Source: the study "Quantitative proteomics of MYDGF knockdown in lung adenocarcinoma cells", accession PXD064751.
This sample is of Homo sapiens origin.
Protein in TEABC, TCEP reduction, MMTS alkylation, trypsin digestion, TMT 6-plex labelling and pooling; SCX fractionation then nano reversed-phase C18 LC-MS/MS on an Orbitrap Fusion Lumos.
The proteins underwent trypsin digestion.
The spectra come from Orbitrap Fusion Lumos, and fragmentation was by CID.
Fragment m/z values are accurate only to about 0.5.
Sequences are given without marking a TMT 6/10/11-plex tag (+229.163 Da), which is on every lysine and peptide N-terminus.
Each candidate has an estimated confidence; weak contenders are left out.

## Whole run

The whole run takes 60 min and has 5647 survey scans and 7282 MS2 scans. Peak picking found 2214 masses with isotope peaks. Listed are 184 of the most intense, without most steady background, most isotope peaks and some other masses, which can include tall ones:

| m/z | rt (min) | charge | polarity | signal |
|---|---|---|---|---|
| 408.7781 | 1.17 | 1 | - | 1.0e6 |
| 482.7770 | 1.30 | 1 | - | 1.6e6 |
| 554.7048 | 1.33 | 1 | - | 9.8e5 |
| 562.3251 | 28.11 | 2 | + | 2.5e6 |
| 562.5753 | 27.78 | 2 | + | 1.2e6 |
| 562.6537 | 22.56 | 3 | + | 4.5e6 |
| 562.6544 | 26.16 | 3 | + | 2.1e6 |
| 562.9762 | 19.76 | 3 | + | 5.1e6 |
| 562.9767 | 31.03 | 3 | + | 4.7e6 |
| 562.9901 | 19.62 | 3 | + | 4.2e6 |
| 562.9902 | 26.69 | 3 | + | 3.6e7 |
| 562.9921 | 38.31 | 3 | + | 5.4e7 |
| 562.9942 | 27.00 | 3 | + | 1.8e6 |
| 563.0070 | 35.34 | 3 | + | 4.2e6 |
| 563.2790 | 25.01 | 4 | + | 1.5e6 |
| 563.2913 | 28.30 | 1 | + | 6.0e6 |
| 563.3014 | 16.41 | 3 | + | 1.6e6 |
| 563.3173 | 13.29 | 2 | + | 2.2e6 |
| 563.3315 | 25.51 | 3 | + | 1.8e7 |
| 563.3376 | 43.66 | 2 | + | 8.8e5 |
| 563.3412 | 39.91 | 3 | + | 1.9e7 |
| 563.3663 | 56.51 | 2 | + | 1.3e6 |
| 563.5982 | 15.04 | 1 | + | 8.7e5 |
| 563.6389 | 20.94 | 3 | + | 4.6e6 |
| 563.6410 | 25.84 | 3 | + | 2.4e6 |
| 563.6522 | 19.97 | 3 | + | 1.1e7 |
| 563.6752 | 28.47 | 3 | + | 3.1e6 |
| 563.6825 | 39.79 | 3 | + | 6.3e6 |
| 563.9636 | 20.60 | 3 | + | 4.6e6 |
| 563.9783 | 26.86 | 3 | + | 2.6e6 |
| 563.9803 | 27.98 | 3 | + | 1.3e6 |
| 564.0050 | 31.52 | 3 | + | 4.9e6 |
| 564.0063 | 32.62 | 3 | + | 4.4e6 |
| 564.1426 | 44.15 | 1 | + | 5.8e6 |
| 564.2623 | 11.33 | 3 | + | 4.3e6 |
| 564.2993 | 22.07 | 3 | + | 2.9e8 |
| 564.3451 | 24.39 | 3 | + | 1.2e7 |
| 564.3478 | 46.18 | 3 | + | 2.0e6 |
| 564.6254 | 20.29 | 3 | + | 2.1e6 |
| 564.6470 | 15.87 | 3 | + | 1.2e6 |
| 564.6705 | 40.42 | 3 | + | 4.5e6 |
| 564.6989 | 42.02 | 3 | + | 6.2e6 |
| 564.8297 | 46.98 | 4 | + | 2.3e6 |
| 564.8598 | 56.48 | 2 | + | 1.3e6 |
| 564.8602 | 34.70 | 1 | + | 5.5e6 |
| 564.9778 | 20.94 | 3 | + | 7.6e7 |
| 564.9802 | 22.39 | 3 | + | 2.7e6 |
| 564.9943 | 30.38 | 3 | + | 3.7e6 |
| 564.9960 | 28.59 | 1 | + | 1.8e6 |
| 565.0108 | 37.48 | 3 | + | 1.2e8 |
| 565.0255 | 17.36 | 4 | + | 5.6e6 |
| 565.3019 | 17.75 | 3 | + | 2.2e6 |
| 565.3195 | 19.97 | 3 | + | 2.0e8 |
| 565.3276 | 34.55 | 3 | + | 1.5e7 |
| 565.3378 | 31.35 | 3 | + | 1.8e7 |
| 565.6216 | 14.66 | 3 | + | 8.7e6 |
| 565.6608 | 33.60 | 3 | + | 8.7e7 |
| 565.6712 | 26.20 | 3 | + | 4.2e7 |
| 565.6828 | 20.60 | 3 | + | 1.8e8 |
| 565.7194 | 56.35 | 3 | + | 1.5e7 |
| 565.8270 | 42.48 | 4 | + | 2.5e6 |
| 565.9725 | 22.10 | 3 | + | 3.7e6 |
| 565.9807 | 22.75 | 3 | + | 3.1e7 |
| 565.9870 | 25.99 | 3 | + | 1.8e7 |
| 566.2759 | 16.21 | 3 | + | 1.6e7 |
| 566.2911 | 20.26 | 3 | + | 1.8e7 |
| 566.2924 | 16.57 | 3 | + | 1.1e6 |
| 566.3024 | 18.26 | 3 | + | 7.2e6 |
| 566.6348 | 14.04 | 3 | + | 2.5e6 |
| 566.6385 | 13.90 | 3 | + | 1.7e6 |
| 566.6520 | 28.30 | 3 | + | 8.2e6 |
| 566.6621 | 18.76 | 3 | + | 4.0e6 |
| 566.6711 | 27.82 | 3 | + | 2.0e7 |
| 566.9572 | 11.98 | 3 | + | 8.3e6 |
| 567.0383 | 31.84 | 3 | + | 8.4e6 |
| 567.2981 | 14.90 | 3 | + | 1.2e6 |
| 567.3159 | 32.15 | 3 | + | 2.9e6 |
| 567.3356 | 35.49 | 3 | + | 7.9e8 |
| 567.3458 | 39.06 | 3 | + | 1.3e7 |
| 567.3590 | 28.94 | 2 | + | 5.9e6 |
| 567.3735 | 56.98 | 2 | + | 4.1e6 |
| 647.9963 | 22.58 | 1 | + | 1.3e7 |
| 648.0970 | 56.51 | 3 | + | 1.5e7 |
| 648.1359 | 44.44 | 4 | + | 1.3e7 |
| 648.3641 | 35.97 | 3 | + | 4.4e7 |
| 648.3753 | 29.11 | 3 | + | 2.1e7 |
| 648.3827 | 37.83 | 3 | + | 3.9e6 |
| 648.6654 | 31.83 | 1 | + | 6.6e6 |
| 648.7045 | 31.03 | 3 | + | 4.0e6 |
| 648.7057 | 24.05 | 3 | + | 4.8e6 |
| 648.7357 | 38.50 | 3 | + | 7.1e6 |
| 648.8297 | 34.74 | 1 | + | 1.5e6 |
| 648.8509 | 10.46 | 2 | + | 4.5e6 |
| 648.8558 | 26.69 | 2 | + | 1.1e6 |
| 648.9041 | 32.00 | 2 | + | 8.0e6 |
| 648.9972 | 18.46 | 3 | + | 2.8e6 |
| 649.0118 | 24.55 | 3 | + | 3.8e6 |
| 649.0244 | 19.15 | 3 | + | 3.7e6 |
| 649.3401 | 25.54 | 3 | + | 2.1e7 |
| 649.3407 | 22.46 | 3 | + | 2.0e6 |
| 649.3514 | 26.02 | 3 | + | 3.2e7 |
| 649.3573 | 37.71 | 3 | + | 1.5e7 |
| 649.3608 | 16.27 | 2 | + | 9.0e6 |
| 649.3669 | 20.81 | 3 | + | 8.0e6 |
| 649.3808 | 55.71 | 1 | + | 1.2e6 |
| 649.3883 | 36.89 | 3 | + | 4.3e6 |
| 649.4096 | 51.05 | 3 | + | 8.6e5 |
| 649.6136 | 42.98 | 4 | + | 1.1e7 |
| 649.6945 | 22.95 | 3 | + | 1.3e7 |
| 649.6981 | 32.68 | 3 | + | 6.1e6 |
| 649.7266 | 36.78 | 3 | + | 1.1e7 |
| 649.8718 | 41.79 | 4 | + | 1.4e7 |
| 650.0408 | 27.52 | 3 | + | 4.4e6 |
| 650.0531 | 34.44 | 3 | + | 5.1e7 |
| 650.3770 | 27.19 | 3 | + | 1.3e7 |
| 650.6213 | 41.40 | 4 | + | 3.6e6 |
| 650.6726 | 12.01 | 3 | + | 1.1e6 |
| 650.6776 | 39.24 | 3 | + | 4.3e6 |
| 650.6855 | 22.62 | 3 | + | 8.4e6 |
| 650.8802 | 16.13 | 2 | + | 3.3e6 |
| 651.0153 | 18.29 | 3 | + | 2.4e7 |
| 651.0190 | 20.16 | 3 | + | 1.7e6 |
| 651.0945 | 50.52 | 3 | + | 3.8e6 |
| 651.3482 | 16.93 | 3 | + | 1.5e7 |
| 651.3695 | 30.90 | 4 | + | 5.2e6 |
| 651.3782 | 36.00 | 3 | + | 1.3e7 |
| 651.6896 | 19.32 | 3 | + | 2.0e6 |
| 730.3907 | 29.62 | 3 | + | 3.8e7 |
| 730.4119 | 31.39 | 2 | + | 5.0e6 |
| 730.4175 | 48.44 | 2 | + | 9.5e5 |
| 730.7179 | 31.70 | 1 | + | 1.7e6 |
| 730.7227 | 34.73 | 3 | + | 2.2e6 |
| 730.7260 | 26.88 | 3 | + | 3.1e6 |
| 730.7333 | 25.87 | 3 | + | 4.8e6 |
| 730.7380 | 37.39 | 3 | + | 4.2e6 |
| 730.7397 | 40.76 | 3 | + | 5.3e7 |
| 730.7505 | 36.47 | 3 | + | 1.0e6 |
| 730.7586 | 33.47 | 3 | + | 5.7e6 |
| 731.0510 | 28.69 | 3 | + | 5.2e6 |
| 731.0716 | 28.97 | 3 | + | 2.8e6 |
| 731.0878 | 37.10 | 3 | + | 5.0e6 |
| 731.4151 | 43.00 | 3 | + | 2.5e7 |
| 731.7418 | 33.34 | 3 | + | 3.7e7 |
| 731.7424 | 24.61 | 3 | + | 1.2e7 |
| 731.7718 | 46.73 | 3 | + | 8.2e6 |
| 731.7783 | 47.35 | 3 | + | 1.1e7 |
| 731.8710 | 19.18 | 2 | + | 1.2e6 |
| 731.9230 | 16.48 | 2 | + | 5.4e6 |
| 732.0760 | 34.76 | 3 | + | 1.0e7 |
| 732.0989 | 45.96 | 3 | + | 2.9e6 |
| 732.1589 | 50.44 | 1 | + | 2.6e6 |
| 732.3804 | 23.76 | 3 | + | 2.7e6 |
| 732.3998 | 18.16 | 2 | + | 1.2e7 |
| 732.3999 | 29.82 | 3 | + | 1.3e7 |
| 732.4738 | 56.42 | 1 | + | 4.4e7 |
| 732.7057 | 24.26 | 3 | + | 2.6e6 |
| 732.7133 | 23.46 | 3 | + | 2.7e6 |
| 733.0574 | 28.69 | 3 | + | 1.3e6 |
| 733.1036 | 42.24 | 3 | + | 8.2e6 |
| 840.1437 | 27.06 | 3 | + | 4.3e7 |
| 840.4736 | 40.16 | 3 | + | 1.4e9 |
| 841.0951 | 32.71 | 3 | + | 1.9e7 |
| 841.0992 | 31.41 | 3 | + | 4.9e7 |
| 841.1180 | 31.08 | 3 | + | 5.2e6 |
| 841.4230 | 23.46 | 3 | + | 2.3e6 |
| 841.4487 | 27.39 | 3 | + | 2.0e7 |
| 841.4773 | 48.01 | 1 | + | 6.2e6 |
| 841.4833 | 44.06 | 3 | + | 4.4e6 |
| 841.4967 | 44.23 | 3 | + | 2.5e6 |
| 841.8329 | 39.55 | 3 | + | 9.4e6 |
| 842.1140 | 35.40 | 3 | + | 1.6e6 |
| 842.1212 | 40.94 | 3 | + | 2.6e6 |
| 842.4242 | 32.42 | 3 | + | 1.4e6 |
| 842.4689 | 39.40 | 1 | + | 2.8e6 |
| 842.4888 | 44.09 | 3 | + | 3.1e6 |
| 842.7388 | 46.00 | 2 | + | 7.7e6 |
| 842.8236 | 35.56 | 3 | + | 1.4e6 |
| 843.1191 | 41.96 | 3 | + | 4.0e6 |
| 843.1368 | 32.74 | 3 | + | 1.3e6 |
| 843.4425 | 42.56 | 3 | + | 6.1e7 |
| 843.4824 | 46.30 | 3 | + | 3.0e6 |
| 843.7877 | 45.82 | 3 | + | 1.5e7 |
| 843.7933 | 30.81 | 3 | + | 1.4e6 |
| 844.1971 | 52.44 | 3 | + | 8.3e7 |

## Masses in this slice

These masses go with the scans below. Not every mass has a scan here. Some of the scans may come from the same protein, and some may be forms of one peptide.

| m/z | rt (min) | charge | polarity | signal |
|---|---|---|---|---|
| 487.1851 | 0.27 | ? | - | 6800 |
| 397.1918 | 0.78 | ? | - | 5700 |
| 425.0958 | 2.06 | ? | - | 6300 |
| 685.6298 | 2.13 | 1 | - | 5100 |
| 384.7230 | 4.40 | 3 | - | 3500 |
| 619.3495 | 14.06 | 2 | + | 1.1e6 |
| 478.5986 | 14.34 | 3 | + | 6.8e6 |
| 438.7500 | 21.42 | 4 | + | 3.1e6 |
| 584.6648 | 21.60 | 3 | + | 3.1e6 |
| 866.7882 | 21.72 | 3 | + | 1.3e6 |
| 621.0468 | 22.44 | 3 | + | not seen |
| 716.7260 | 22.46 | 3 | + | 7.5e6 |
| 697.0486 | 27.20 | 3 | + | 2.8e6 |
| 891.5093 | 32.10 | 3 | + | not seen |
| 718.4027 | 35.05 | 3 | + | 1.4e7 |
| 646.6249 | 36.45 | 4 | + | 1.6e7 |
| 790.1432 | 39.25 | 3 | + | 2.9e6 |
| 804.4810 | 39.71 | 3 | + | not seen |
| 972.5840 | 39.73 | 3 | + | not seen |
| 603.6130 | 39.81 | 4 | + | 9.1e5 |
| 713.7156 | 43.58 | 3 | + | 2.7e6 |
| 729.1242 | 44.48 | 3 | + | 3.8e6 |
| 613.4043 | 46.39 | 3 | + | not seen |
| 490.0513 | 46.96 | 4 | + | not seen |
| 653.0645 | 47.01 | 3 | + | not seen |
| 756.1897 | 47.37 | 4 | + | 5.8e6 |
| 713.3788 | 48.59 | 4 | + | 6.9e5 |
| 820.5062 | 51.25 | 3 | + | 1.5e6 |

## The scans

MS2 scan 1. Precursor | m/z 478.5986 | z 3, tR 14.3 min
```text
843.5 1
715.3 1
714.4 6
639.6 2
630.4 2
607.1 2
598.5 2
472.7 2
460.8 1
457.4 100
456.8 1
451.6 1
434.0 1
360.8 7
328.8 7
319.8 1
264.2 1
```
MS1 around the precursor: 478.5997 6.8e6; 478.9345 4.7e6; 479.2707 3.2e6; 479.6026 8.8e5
Ion assignments: y5^2 at 360.8, precursor-H2O^3 at 472.7, b8^2 at 630.4, b4 at 714.4, b4 13C at 715.3, b5 at 843.5
ID: QLQDEM(ox)LRR [90%]

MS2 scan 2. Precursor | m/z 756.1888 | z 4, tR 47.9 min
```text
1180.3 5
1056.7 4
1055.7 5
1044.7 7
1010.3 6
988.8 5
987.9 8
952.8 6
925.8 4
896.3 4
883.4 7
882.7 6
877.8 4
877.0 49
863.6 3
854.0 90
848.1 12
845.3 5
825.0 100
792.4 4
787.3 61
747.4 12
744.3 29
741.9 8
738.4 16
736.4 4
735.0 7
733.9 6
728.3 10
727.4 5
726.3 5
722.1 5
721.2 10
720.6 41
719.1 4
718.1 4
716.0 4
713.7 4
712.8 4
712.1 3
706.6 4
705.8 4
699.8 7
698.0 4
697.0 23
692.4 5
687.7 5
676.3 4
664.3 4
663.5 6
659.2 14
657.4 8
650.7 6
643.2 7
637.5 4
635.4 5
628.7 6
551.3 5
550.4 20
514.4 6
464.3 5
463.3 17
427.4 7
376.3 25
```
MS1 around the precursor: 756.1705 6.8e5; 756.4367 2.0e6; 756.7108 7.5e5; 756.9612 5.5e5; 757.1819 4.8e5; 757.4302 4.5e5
Ion assignments: y1 at 376.3, y2 at 463.3, y2 13C at 464.3, y3 at 550.4, y3 13C at 551.3, y4 at 663.5, y12^2 at 687.7, y5 at 792.4, b10^2 at 825.0, y6 at 863.6, b14^2 at 987.9, b15^2 at 1044.7, b18^2 at 1180.3
ID: VFPDKEVM(ox)LDAALALAAEISSK [99%]

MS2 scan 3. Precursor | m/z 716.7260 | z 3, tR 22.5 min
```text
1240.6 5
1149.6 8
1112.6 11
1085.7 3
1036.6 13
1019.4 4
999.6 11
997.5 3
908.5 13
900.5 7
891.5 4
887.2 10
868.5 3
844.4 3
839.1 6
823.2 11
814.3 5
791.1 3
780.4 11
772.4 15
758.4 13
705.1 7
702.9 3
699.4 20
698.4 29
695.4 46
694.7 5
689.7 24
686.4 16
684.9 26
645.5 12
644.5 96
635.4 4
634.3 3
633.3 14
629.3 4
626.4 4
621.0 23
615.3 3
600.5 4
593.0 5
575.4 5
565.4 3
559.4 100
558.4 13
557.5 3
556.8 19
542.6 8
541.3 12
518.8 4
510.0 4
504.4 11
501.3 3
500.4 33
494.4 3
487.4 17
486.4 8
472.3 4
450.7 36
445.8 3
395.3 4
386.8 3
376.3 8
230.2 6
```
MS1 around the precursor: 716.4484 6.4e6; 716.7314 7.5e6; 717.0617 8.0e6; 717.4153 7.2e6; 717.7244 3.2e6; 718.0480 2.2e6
Ion assignments: y1 at 376.3, b4^2 at 386.8, b5^2 at 450.7, b2 at 472.3, y2-NH3 at 487.4, b6^2 at 500.4, y2 at 504.4, y6^2 at 518.8, b7^2 at 556.8, y7^2 at 575.4, y3-H2O at 615.3, b8^2 at 621.0, y3 at 633.3, y3 13C at 634.3, b3 at 635.4, b9^2 at 684.9, b10^2 at 758.4, b4 at 772.4, y4 at 780.4, b11^2 at 823.2, y11^2 at 839.1, b12^2 at 887.2, y5-NH3 at 891.5, b5 at 900.5, y5 at 908.5, b6 at 999.6, y6 at 1036.6, b7 at 1112.6, y7 at 1149.6, b8 at 1240.6
ID: LEYHQVIQQM(ox)EQK [99%]

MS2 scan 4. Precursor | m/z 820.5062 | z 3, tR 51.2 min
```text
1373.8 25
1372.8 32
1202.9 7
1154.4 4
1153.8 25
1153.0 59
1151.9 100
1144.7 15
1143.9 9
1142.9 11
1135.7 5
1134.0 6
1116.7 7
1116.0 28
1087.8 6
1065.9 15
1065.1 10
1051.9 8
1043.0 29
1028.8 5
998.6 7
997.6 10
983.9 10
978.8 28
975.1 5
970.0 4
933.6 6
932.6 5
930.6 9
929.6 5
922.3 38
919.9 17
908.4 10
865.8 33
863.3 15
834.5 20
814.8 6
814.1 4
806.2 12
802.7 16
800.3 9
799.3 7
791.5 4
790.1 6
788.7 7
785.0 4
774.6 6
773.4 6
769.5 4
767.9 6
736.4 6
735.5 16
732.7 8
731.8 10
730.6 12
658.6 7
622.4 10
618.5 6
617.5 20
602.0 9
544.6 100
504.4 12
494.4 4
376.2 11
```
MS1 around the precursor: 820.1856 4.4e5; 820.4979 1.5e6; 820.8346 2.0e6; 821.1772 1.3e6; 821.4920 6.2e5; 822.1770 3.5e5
Ion assignments: y1 at 376.2, b2 at 494.4, y2 at 504.4, y5^2 at 544.6, y6^2 at 602.0, y3 at 617.5, y3 13C at 618.5, b3 at 622.4, y7^2 at 658.6, y4 at 730.6, b4 at 735.5, b4 13C at 736.4, b5 at 834.5, y10^2 at 863.3, b10^2 at 865.8, y11^2 at 919.9, b11^2 at 922.3, b12^2 at 978.8, y12^2 at 983.9, b6 at 997.6, b6 13C at 998.6, b13^2 at 1043.0, y13^2 at 1065.1, y5 at 1087.8, b7 at 1144.7, y6 at 1202.9, b9 at 1372.8, b9 13C at 1373.8
ID: TYQLVYFLDKILQK [99%]

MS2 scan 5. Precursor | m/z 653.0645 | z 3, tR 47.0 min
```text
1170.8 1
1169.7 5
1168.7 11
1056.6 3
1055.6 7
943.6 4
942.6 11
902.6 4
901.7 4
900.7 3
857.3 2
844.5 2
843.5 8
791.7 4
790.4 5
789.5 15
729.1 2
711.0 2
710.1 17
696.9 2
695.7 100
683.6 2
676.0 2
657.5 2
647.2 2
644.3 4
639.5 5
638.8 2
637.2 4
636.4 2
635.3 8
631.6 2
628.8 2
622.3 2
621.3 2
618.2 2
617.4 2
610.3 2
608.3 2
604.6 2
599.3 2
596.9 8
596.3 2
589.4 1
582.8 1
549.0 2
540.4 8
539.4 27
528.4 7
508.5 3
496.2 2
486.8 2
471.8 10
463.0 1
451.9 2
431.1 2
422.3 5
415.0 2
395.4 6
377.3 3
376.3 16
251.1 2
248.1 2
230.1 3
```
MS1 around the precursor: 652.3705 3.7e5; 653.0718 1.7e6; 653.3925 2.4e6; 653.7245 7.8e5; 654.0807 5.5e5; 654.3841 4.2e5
Ion assignments: y1 at 376.3, y1 13C at 377.3, y4^2 at 395.4, b6^2 at 422.3, b7^2 at 471.8, y6^2 at 508.5, y2 at 539.4, y2 13C at 540.4, y3-NH3 at 635.3, y3-NH3 13C at 636.4, b11^2 at 710.1, y4 at 789.5, y4 13C at 790.4, b6 at 843.5, b6 13C at 844.5, b7 at 942.6, b7 13C at 943.6, b8 at 1055.6, b8 13C at 1056.6, b9 at 1168.7, b9 13C at 1169.7
ID: AGEGLWVILHLYK [99%]

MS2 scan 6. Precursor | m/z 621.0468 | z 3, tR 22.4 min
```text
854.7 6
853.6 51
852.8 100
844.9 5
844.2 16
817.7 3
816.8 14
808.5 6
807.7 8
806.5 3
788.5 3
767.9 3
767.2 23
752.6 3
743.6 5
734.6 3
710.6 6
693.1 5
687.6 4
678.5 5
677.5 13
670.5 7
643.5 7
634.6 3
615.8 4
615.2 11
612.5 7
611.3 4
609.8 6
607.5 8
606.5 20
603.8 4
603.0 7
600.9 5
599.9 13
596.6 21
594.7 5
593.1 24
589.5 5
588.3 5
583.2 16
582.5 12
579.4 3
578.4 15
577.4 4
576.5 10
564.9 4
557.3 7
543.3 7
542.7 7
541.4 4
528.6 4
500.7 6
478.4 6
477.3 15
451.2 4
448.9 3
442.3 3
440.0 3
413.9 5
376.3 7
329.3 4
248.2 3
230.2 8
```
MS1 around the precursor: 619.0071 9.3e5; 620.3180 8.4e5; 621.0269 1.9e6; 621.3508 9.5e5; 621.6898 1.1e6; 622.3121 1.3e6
Ion assignments: b1 at 329.3, y1 at 376.3, b2 at 442.3, y2 at 477.3, y2 13C at 478.4, b3 at 541.4, y3 at 576.5, y3 13C at 577.4, b9^2 at 593.1, y9^2 at 596.6, precursor-H2O^3 at 615.2, b4 at 670.5, y4 at 677.5, y4 13C at 678.5, y12^2 at 767.2, y5-H2O at 788.5, y5 at 806.5
ID: VLVERSAAETVTK [99%]

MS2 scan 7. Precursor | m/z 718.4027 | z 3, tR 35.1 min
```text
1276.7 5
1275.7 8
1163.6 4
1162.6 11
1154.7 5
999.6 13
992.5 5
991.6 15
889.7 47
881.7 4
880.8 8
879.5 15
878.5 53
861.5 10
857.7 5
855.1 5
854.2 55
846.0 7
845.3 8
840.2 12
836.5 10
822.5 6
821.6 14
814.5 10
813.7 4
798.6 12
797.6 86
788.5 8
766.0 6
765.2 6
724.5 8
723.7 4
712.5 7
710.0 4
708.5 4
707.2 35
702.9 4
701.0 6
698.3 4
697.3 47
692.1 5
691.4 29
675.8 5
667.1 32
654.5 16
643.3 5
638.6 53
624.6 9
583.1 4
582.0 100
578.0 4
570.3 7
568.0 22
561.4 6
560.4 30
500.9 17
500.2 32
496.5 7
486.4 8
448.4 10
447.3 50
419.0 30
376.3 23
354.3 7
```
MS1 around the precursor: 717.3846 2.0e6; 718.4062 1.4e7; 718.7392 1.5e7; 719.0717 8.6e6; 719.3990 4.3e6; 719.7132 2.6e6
Ion assignments: y1 at 376.3, b5^2 at 419.0, y2 at 447.3, y2 13C at 448.4, y7^2 at 496.5, b6^2 at 500.2, y3 at 560.4, y3 13C at 561.4, b3 at 570.3, y8^2 at 578.0, b7^2 at 582.0, b8^2 at 638.6, b9^2 at 667.1, b11-H2O^2 at 788.5, b11^2 at 797.6, y5 at 821.6, y5 13C at 822.5, b5 at 836.5, b12^2 at 854.2, y6-NH3 at 861.5, y6 at 878.5, y6 13C at 879.5, b13^2 at 889.7, y7 at 991.6, y7 13C at 992.5, b6 at 999.6, y8 at 1154.7, b7 at 1162.6, b7 13C at 1163.6, b8 at 1275.7, b8 13C at 1276.7
ID: INIHEYYLGNM(ox)LAK [99%]

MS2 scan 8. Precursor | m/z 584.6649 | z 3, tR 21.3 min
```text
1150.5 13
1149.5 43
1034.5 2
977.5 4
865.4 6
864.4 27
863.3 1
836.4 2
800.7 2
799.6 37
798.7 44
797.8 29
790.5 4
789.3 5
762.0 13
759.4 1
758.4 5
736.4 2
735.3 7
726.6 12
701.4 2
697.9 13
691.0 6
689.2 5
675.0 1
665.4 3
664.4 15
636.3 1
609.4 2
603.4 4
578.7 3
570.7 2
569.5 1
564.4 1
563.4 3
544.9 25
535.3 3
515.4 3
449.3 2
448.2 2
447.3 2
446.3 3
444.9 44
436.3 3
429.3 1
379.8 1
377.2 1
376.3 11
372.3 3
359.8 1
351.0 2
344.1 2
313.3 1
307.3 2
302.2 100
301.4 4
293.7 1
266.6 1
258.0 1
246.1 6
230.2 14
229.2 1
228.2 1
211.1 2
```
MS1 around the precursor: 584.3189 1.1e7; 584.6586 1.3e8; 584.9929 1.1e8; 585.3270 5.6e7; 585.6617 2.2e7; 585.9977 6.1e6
Ion assignments: y3^2 at 302.2, b2 at 372.3, y1 at 376.3, y1 13C at 377.2, y6^2 at 444.9, y2-NH3 at 515.4, b3 at 535.3, y8^2 at 544.9, precursor-H2O^3 at 578.7, y3 at 603.4, b4 at 664.4, b4 13C at 665.4, y10^2 at 691.0, y4-NH3 at 701.4, y11^2 at 726.6, b5 at 735.3, b5 13C at 736.4, y5-NH3 at 758.4, y5-NH3 13C at 759.4, b6 at 864.4, b6 13C at 865.4, b7 at 977.5, b8 at 1034.5, b9 at 1149.5, b9 13C at 1150.5
ID: AAYEAELGDARK [99%]

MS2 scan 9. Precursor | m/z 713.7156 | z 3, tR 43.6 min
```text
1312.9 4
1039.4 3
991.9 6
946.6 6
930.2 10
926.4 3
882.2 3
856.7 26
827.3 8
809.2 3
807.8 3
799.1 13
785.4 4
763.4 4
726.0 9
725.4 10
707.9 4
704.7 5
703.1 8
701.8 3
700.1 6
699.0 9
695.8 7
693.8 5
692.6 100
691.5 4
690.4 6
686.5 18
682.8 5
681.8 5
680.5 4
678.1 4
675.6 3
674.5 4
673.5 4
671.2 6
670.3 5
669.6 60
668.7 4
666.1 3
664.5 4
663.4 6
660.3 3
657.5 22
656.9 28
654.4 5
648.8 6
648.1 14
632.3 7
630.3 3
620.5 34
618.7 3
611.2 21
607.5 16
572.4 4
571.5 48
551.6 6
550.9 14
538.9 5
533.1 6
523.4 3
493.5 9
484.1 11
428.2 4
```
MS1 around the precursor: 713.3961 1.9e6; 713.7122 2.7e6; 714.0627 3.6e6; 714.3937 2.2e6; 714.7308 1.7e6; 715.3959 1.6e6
Ion assignments: y3 at 428.2, b9^3 at 484.1, b5^2 at 493.5, b6^2 at 550.9, b11^3 at 571.5, b7^2 at 607.5, b12^3 at 620.5, b8-H2O^2 at 648.1, b8^2 at 656.9, b13^3 at 669.6, y5 at 690.4, y5 13C at 691.5, b9^2 at 725.4, b10^2 at 799.1, y6 at 827.3, b11^2 at 856.7, y7 at 926.4, b12^2 at 930.2, y8 at 1039.4, b8 at 1312.9
ID: KLGIDDLVHFDFM(ox)D [99%]

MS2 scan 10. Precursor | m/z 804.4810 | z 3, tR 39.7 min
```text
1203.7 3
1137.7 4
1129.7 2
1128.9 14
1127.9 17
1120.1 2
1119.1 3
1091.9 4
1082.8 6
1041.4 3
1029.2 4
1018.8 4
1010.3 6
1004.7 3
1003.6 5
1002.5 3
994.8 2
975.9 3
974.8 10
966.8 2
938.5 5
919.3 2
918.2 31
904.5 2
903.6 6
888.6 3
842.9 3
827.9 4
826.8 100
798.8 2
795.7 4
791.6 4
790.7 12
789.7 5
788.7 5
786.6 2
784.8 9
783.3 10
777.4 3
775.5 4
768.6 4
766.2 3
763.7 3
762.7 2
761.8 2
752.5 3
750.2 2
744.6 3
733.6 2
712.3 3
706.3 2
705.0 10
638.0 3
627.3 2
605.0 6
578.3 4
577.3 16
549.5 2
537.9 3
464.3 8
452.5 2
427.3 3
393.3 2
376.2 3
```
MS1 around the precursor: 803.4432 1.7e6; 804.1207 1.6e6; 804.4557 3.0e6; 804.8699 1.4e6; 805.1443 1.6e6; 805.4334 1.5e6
Ion assignments: y1 at 376.2, b1 at 393.3, b2 at 464.3, b3 at 577.3, b3 13C at 578.3, y9^2 at 705.0, y2 at 733.6, b5 at 775.5, y3 at 790.7, y3 13C at 791.6, b6 at 888.6, y4 at 903.6, y4 13C at 904.5, y13^2 at 918.2, y14^2 or y5 at 974.8, b7 at 1003.6, b7 13C at 1004.7, y6 at 1137.7, b9 at 1203.7
ID: YAIPTIDAEAYAIGKK [99%]

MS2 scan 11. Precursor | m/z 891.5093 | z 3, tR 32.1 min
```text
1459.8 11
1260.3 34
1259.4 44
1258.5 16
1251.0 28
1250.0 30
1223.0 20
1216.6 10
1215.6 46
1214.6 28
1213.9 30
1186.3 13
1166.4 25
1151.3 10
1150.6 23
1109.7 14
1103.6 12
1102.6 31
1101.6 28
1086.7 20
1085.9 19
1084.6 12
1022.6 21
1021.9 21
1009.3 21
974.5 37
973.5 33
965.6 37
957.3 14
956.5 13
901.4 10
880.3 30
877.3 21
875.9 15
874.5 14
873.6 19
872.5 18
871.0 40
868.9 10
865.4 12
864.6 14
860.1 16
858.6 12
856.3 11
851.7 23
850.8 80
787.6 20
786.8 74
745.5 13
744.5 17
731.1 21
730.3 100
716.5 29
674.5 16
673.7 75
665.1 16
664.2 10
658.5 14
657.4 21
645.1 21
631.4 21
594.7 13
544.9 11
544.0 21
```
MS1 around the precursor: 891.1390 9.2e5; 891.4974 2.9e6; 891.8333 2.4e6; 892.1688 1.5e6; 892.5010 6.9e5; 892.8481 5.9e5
Ion assignments: b5^2 at 544.0, b6^2 at 594.7, y5 at 631.4, b7^2 at 645.1, b8^2 at 673.7, b9^2 at 730.3, y6 at 744.5, b10^2 at 786.8, b11^2 at 850.8, y15^2 at 858.6, y7 at 872.5, b12^2 at 901.4, y8 at 973.5, b14^2 at 1021.9, b15^2 at 1085.9, b5 at 1086.7, y9 at 1101.6, b16^2 at 1150.6, y10 at 1214.6, b18^2 at 1250.0
ID: LKEQETTGILQTQLQEAQR [99%]

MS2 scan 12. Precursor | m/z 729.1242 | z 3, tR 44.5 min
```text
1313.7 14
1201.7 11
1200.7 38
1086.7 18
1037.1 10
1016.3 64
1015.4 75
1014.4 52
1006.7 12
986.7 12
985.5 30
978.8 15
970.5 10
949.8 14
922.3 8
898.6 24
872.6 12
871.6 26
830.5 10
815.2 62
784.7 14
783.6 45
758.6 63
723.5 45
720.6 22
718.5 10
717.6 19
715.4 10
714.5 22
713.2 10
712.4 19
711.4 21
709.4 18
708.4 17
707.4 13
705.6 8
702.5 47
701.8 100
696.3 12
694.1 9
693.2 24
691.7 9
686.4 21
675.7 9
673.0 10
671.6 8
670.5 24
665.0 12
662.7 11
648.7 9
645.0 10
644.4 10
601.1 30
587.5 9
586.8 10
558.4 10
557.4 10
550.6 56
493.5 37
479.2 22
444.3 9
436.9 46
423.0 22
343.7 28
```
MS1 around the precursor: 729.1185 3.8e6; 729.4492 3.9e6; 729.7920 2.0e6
Ion assignments: b2^2 at 343.7, b3^2 at 436.9, y4 at 444.3, y9^2 or b4^2 at 493.5, b5^2 at 550.6, y5 at 557.4, b1 at 587.5, y11^2 or b6^2 at 601.1, b7^2 at 644.4, y6 at 670.5, y6 13C at 671.6, b2 at 686.4, b8^2 at 701.8, precursor-H2O^3 at 723.5, b9^2 at 758.6, y7 at 783.6, y7 13C at 784.7, b10^2 at 815.2, b11^2 at 871.6, y8 at 898.6, b13^2 at 949.8, y9 at 985.5, y9 13C at 986.7, y10 at 1086.7, y11 or b6 at 1200.7, y12 at 1313.7
ID: KVWINTSDIILVGLR [99%]

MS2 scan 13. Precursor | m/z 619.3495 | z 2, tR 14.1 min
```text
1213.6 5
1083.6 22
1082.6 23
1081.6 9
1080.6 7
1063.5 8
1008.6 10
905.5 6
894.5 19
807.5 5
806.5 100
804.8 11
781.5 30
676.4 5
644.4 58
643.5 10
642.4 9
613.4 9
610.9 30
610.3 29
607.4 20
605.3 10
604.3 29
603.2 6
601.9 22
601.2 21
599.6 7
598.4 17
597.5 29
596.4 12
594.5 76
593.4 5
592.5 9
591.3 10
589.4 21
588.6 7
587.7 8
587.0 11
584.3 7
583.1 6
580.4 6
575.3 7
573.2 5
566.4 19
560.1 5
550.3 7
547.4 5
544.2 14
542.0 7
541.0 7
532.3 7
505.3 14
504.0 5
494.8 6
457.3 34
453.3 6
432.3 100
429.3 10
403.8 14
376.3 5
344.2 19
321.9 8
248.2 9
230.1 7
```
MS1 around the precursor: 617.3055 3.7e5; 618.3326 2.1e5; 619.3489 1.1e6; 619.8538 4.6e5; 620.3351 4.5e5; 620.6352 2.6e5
Ion assignments: b1 at 344.2, b5^2 at 403.8, a2 at 429.3, y4 at 432.3, b6^2 at 453.3, b2 at 457.3, b8^2 at 532.3, y5 at 547.4, a3 at 566.4, b3 at 594.5, precursor-H2O^2 at 610.3, y6 at 644.4, y7 at 781.5, b5 at 806.5, b5 13C at 807.5, y8 at 894.5, b6 at 905.5, b8 at 1063.5
ID: NLHPDVTGR [99%]

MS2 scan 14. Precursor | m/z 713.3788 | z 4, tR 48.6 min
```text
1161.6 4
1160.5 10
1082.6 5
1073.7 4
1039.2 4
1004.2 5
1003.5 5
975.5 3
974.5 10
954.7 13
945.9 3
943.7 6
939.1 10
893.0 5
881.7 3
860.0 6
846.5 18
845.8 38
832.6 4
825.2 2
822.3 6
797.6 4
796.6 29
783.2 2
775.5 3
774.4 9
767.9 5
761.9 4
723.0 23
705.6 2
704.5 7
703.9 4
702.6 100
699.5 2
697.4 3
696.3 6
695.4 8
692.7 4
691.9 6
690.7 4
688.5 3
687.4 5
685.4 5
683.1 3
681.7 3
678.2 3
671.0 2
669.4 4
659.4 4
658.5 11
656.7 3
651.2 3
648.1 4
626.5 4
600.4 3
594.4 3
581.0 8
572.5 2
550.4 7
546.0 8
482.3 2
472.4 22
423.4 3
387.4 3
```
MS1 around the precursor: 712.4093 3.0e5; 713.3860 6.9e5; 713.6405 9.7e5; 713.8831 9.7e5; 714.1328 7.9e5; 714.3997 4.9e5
Ion assignments: y3 at 387.4, b6^2 at 472.4, y4 at 550.4, a3 at 600.4, b9^2 at 658.5, y5 at 687.4, y5 13C at 688.5, b10^2 at 723.0, y6 at 774.4, y6 13C at 775.5, b11^2 at 796.6, y13^2 at 832.6, b12^2 at 845.8, b13^2 at 939.1, b6 at 943.7, y15^2 at 954.7, y8 at 974.5, y8 13C at 975.5, b16^2 at 1082.6, y9 at 1160.5, y9 13C at 1161.6
ID: LRELSDFPQEFVWEASHYLVR [99%]

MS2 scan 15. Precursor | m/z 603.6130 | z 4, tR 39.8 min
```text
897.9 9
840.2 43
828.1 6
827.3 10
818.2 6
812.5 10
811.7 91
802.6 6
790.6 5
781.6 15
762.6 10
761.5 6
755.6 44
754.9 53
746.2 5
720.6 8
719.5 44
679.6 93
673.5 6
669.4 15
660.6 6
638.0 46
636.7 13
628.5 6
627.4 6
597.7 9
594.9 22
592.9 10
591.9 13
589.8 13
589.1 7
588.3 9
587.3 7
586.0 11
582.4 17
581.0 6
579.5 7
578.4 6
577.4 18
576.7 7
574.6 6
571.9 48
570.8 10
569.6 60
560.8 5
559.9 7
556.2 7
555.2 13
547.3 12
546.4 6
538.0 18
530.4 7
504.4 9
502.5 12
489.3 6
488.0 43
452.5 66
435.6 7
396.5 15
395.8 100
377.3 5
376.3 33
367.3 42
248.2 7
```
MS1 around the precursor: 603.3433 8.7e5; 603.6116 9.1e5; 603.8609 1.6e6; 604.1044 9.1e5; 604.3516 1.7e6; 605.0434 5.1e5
The same neutral mass as scan 10, at another charge and at about the same time. Shared peaks include that scan's b3, y1 and y3.
Ion assignments: y2^2 at 367.3, y1 at 376.3, y1 13C at 377.3, y3^2 at 395.8, y4^2 at 452.5, y5^2 at 488.0, b8^2 at 538.0, y6^2 at 569.6, b3 at 577.4, b3 13C at 578.4, b10^2 at 638.0, y8^2 at 669.4, b11^2 at 719.5, b12^2 at 754.9, y10^2 at 762.6, y3 at 790.6, b13^2 at 811.7, b14^2 at 840.2
ID: YAIPTIDAEAYAIGKK [99%]

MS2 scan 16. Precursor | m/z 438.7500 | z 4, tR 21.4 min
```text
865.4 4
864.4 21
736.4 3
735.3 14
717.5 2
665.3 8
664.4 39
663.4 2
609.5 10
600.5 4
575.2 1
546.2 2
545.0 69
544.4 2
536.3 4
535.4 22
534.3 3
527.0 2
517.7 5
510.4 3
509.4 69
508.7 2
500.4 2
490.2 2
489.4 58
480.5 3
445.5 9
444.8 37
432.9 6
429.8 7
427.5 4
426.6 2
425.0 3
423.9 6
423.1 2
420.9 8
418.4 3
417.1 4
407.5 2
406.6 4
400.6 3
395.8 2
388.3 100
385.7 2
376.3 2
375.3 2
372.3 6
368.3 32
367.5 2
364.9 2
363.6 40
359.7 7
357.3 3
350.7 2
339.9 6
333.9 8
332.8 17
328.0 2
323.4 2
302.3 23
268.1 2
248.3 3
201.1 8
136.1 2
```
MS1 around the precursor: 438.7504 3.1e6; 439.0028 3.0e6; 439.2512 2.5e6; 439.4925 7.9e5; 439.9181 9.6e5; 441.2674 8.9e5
The same neutral mass as scan 8, at another charge and at about the same time. Shared peaks include that scan's b3, b4, b5, b6, y1, y3^2, y6^2 and y8^2.
Ion assignments: y3^2 at 302.3, b4^2 at 332.8, y8^3 at 363.6, b5^2 at 368.3, b2 at 372.3, y1 at 376.3, y5^2 at 388.3, b6^2 at 432.9, y6^2 at 444.8, b7^2 at 489.4, y7^2 at 509.4, b8^2 at 517.7, b3 at 535.4, b3 13C at 536.3, y8^2 at 545.0, y9^2 at 609.5, b4 at 664.4, b4 13C at 665.3, b5 at 735.3, b5 13C at 736.4, b6 at 864.4, b6 13C at 865.4
ID: AAYEAELGDARK [99%]

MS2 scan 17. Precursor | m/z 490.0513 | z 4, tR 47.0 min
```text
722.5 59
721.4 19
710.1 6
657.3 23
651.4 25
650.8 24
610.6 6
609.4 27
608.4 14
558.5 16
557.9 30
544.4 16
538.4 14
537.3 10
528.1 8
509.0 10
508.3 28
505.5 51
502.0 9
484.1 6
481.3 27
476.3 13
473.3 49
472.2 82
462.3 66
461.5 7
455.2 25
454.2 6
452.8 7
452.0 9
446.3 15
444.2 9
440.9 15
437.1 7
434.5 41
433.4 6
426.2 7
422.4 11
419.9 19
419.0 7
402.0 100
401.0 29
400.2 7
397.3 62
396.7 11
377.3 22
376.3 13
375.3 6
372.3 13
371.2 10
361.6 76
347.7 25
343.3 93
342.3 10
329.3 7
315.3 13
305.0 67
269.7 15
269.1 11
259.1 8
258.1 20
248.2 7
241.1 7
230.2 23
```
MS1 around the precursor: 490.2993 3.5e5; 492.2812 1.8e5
The same neutral mass as scan 5, in a different charge state and at about the same time. The peaks in common include that scan's b6^2, b11^2, y1 and y6^2.
Ion assignments: y1 at 376.3, b6^2 at 422.4, y8^3 at 434.5, y5^2 at 452.0, y9^3 or b7^2 at 472.2, y6^2 at 508.3, b4 at 544.4, y7^2 at 557.9, b5 at 657.3, b11^2 at 710.1
ID: AGEGLWVILHLYK [90%]

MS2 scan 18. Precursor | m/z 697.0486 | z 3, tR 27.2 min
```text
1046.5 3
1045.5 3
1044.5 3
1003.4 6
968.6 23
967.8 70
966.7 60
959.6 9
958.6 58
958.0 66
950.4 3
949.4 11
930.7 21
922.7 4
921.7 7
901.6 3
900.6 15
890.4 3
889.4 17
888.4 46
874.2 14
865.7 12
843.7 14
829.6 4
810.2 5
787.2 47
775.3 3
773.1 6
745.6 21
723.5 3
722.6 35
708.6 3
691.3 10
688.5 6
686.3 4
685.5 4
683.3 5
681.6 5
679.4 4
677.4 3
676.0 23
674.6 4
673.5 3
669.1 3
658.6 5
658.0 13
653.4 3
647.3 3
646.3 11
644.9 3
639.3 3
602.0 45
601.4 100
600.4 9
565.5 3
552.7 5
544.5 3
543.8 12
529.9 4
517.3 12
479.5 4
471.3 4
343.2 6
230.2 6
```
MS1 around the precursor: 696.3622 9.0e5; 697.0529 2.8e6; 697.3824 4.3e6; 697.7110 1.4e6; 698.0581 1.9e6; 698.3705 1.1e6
Ion assignments: b1 at 343.2, b2 at 471.3, y4 at 517.3, b5^2 at 543.8, b3 at 600.4, b6^2 at 601.4, y5 at 646.3, y5 13C at 647.3, b7^2 at 658.0, precursor-H2O^3 at 691.3, b8^2 at 722.6, y10^2 at 745.6, y6 at 775.3, b9^2 at 787.2, y11^2 at 810.2, b10^2 at 843.7, y12^2 at 874.2, y7 at 888.4, y7 13C at 889.4, b11^2 at 900.6, b12-H2O^2 or b12-NH3^2 at 949.4, b12^2 at 958.0, y8 at 1003.4
ID: LQEKEDLQ(deam)ELNDR [99%]

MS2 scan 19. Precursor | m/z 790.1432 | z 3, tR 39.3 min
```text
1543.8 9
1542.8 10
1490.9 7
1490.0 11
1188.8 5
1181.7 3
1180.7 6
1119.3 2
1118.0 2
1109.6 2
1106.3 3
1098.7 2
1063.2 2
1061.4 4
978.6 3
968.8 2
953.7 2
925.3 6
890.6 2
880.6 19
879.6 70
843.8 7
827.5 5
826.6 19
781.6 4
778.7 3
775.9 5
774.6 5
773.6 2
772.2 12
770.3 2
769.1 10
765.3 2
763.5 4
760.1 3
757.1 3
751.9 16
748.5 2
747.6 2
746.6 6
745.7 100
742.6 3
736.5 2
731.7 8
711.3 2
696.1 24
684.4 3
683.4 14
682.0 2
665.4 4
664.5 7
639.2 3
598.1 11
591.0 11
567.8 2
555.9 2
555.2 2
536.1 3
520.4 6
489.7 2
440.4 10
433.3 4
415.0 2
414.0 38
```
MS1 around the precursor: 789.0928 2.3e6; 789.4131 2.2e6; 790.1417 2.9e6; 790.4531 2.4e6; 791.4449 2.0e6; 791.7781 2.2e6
Ion assignments: b5^2 at 414.0, y2 at 433.3, y6^2 at 440.4, y3 at 520.4, b9^2 at 591.0, y4 at 683.4, y4 13C at 684.4, b11^2 at 696.1, b12-H2O^2 at 736.5, b12^2 at 745.7, y13^2 at 772.2, b5 at 826.6, b5 13C at 827.5, y6 at 879.6, y6 13C at 880.6, b15^2 at 925.3, b16^2 at 968.8, y7 at 978.6, b9 at 1180.7, b9 13C at 1181.7, y9 at 1188.8, b12 at 1490.0, b12 13C at 1490.9, y13 at 1542.8, y13 13C at 1543.8
ID: RLVLDPGEAPLVPVYSGK [99%]

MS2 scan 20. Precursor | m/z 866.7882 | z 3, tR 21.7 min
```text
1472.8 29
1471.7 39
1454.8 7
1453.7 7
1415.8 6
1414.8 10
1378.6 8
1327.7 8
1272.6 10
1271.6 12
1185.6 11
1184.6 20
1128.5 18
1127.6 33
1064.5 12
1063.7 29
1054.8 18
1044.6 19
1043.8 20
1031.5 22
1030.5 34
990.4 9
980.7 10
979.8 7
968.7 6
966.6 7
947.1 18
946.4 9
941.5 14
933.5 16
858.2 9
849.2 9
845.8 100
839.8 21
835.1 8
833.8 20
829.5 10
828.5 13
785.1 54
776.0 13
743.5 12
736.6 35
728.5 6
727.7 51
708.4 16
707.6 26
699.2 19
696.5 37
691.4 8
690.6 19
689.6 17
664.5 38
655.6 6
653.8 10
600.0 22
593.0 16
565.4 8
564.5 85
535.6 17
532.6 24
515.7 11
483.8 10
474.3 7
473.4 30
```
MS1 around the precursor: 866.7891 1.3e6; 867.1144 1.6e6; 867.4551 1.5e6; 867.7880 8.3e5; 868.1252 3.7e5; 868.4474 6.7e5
Ion assignments: y2 at 473.4, y2 13C at 474.3, y7^2 at 515.7, b7^2 at 535.6, y8^2 at 564.5, y9^2 at 593.0, b8^2 at 600.0, b9^2 at 664.5, b11-H2O^2 at 727.7, b11^2 at 736.6, b12-H2O^2 at 776.0, b12^2 at 785.1, b5 at 828.5, y6 at 933.5, b6 at 941.5, b15^2 at 946.4, y7 at 1030.5, y7 13C at 1031.5, b17^2 at 1063.7, y8 at 1127.6, y9 at 1184.6, y9 13C at 1185.6, y10 at 1271.6, y10 13C at 1272.6, b9 at 1327.7, b10 at 1414.8, b10 13C at 1415.8, b11-H2O at 1453.7, b11-NH3 at 1454.8, b11 at 1471.7, b11 13C at 1472.8
ID: LYQGHLQEESGPPPESM(ox)PK [99%]

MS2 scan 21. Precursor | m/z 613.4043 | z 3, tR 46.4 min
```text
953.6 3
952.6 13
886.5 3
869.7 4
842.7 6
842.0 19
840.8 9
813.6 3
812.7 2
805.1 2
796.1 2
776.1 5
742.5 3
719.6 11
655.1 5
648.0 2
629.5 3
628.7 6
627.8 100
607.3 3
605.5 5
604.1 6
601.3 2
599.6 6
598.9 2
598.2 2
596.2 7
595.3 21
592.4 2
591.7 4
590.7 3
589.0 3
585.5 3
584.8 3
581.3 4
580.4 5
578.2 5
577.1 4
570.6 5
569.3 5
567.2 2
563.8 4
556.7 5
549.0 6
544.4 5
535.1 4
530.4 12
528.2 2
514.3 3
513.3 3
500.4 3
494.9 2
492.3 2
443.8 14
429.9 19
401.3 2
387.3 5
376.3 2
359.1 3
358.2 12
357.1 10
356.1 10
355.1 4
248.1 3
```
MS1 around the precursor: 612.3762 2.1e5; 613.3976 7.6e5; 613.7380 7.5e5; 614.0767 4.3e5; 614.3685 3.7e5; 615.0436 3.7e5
Ion assignments: y3 at 401.3, b4^2 at 443.8, y4 at 530.4, b9^2 at 719.6, y6 at 742.5, b4 at 886.5, y8 at 952.6, y8 13C at 953.6
ID: EKGLPILVELLR [99%]

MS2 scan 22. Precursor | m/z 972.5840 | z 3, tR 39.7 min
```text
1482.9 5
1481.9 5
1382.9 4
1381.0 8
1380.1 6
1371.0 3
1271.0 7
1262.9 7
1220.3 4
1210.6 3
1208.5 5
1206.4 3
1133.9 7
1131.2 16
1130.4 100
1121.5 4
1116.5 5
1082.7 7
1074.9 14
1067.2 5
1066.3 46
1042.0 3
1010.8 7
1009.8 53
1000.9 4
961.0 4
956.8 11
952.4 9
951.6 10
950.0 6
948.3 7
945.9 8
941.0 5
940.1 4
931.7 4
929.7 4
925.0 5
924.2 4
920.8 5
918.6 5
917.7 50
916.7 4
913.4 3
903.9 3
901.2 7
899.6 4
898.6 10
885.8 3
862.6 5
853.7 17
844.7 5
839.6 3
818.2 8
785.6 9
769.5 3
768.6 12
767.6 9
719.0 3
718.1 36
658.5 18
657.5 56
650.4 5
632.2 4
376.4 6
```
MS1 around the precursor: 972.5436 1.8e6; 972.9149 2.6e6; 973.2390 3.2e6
Ion assignments: y1 at 376.4, b3 at 650.4, y4 at 657.5, y4 13C at 658.5, b9^2 at 718.1, b10^2 at 767.6, y5-NH3 at 768.6, y5-NH3 13C at 769.5, y5 at 785.6, b11^2 at 818.2, b12^2 at 853.7, y6 at 898.6, y6 13C at 899.6, b13^2 at 917.7, y7-H2O at 951.6, b15^2 at 1009.8, b16^2 at 1066.3, y8 at 1082.7, b17^2 at 1130.4, y18^2 at 1133.9, y11 at 1382.9, y12 at 1481.9, y12 13C at 1482.9
ID: YQEALAKGDVTAQIALQPALK [99%]

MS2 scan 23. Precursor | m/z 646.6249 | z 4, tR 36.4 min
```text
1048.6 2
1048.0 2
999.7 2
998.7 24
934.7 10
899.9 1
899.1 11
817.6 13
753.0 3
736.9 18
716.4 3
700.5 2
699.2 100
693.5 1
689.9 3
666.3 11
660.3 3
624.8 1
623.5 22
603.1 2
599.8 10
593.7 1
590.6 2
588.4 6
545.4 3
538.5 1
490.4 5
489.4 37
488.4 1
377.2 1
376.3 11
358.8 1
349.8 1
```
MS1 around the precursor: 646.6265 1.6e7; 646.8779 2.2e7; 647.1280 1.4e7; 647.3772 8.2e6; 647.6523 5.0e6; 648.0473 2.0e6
Ion assignments: y1 at 376.3, y1 13C at 377.2, y2 at 489.4, y2 13C at 490.4, y3 at 588.4, b7^2 at 660.3, y4 at 716.4, b9^2 at 753.0, b10^2 at 817.6, b11^2 at 899.1, b12^2 at 934.7, b13^2 at 998.7
ID: ELVFKEDGQEYAQVIK [99%]

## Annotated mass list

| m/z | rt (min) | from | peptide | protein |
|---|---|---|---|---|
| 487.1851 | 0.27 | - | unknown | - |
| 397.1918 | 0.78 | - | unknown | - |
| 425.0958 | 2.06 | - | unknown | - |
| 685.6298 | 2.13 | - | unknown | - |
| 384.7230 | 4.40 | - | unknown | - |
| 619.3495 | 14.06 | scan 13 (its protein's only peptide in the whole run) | NLHPDVTGR | SKP2 (rests on one peptide) |
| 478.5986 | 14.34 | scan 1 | QLQDEM(ox)LRR | LMNA |
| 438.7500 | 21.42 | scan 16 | AAYEAELGDARK | LMNA |
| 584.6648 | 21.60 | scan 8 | AAYEAELGDARK | LMNA |
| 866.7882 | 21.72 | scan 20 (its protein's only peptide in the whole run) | LYQGHLQEESGPPPESM(ox)PK | MRPS18B (rests on one peptide) |
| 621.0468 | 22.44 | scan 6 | VLVERSAAETVTK | HSPE1 |
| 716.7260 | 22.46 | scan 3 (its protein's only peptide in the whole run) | LEYHQVIQQM(ox)EQK | NUCB2 (rests on one peptide) |
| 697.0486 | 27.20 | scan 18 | LQEKEDLQ(deam)ELNDR | LMNA |
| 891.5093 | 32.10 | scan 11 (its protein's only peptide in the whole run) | LKEQETTGILQTQLQEAQR | CEP250 (rests on one peptide) |
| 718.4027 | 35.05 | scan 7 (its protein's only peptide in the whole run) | INIHEYYLGNM(ox)LAK | ERLEC1 (rests on one peptide) |
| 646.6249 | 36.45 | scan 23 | ELVFKEDGQEYAQVIK | EIF1AY (or a close relative) |
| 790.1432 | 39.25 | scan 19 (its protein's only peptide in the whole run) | RLVLDPGEAPLVPVYSGK | NFATC2IP (rests on one peptide) |
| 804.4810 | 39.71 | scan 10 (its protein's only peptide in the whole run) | YAIPTIDAEAYAIGKK | RBBP6 (rests on one peptide) |
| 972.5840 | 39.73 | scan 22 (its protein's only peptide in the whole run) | YQEALAKGDVTAQIALQPALK | SOD2 (rests on one peptide) |
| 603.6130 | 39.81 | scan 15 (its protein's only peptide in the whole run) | YAIPTIDAEAYAIGKK | RBBP6 (rests on one peptide) |
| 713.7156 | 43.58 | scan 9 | KLGIDDLVHFDFM(ox)D | DHX15 |
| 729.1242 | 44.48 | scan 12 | KVWINTSDIILVGLR | EIF1AY (or a close relative) |
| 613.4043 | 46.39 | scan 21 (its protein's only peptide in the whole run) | EKGLPILVELLR | CTNND2 (or a close relative) (rests on one peptide) |
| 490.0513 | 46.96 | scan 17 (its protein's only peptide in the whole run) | AGEGLWVILHLYK | PDCL3 (rests on one peptide) |
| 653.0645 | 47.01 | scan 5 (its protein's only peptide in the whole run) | AGEGLWVILHLYK | PDCL3 (rests on one peptide) |
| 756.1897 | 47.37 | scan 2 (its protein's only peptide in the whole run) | VFPDKEVM(ox)LDAALALAAEISSK | ECH1 (rests on one peptide) |
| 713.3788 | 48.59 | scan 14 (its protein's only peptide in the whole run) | LRELSDFPQEFVWEASHYLVR | POLRMT (rests on one peptide) |
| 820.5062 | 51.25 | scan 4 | TYQLVYFLDKILQK | RNPEP |

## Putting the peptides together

- Scans 1, 8, 16 and 18: 3 peptides of Prelamin-A/C (LMNA, P02545). These scans cover residues 29-41, 79-90 and 182-190 of its 664 residues.
- Scans 12 and 23: 2 peptides of Eukaryotic translation initiation factor 1A, Y-chromosomal (EIF1AY, O14602). These scans cover residues 25-40 and 68-82 of its 144 residues. Each could also come from a close relative.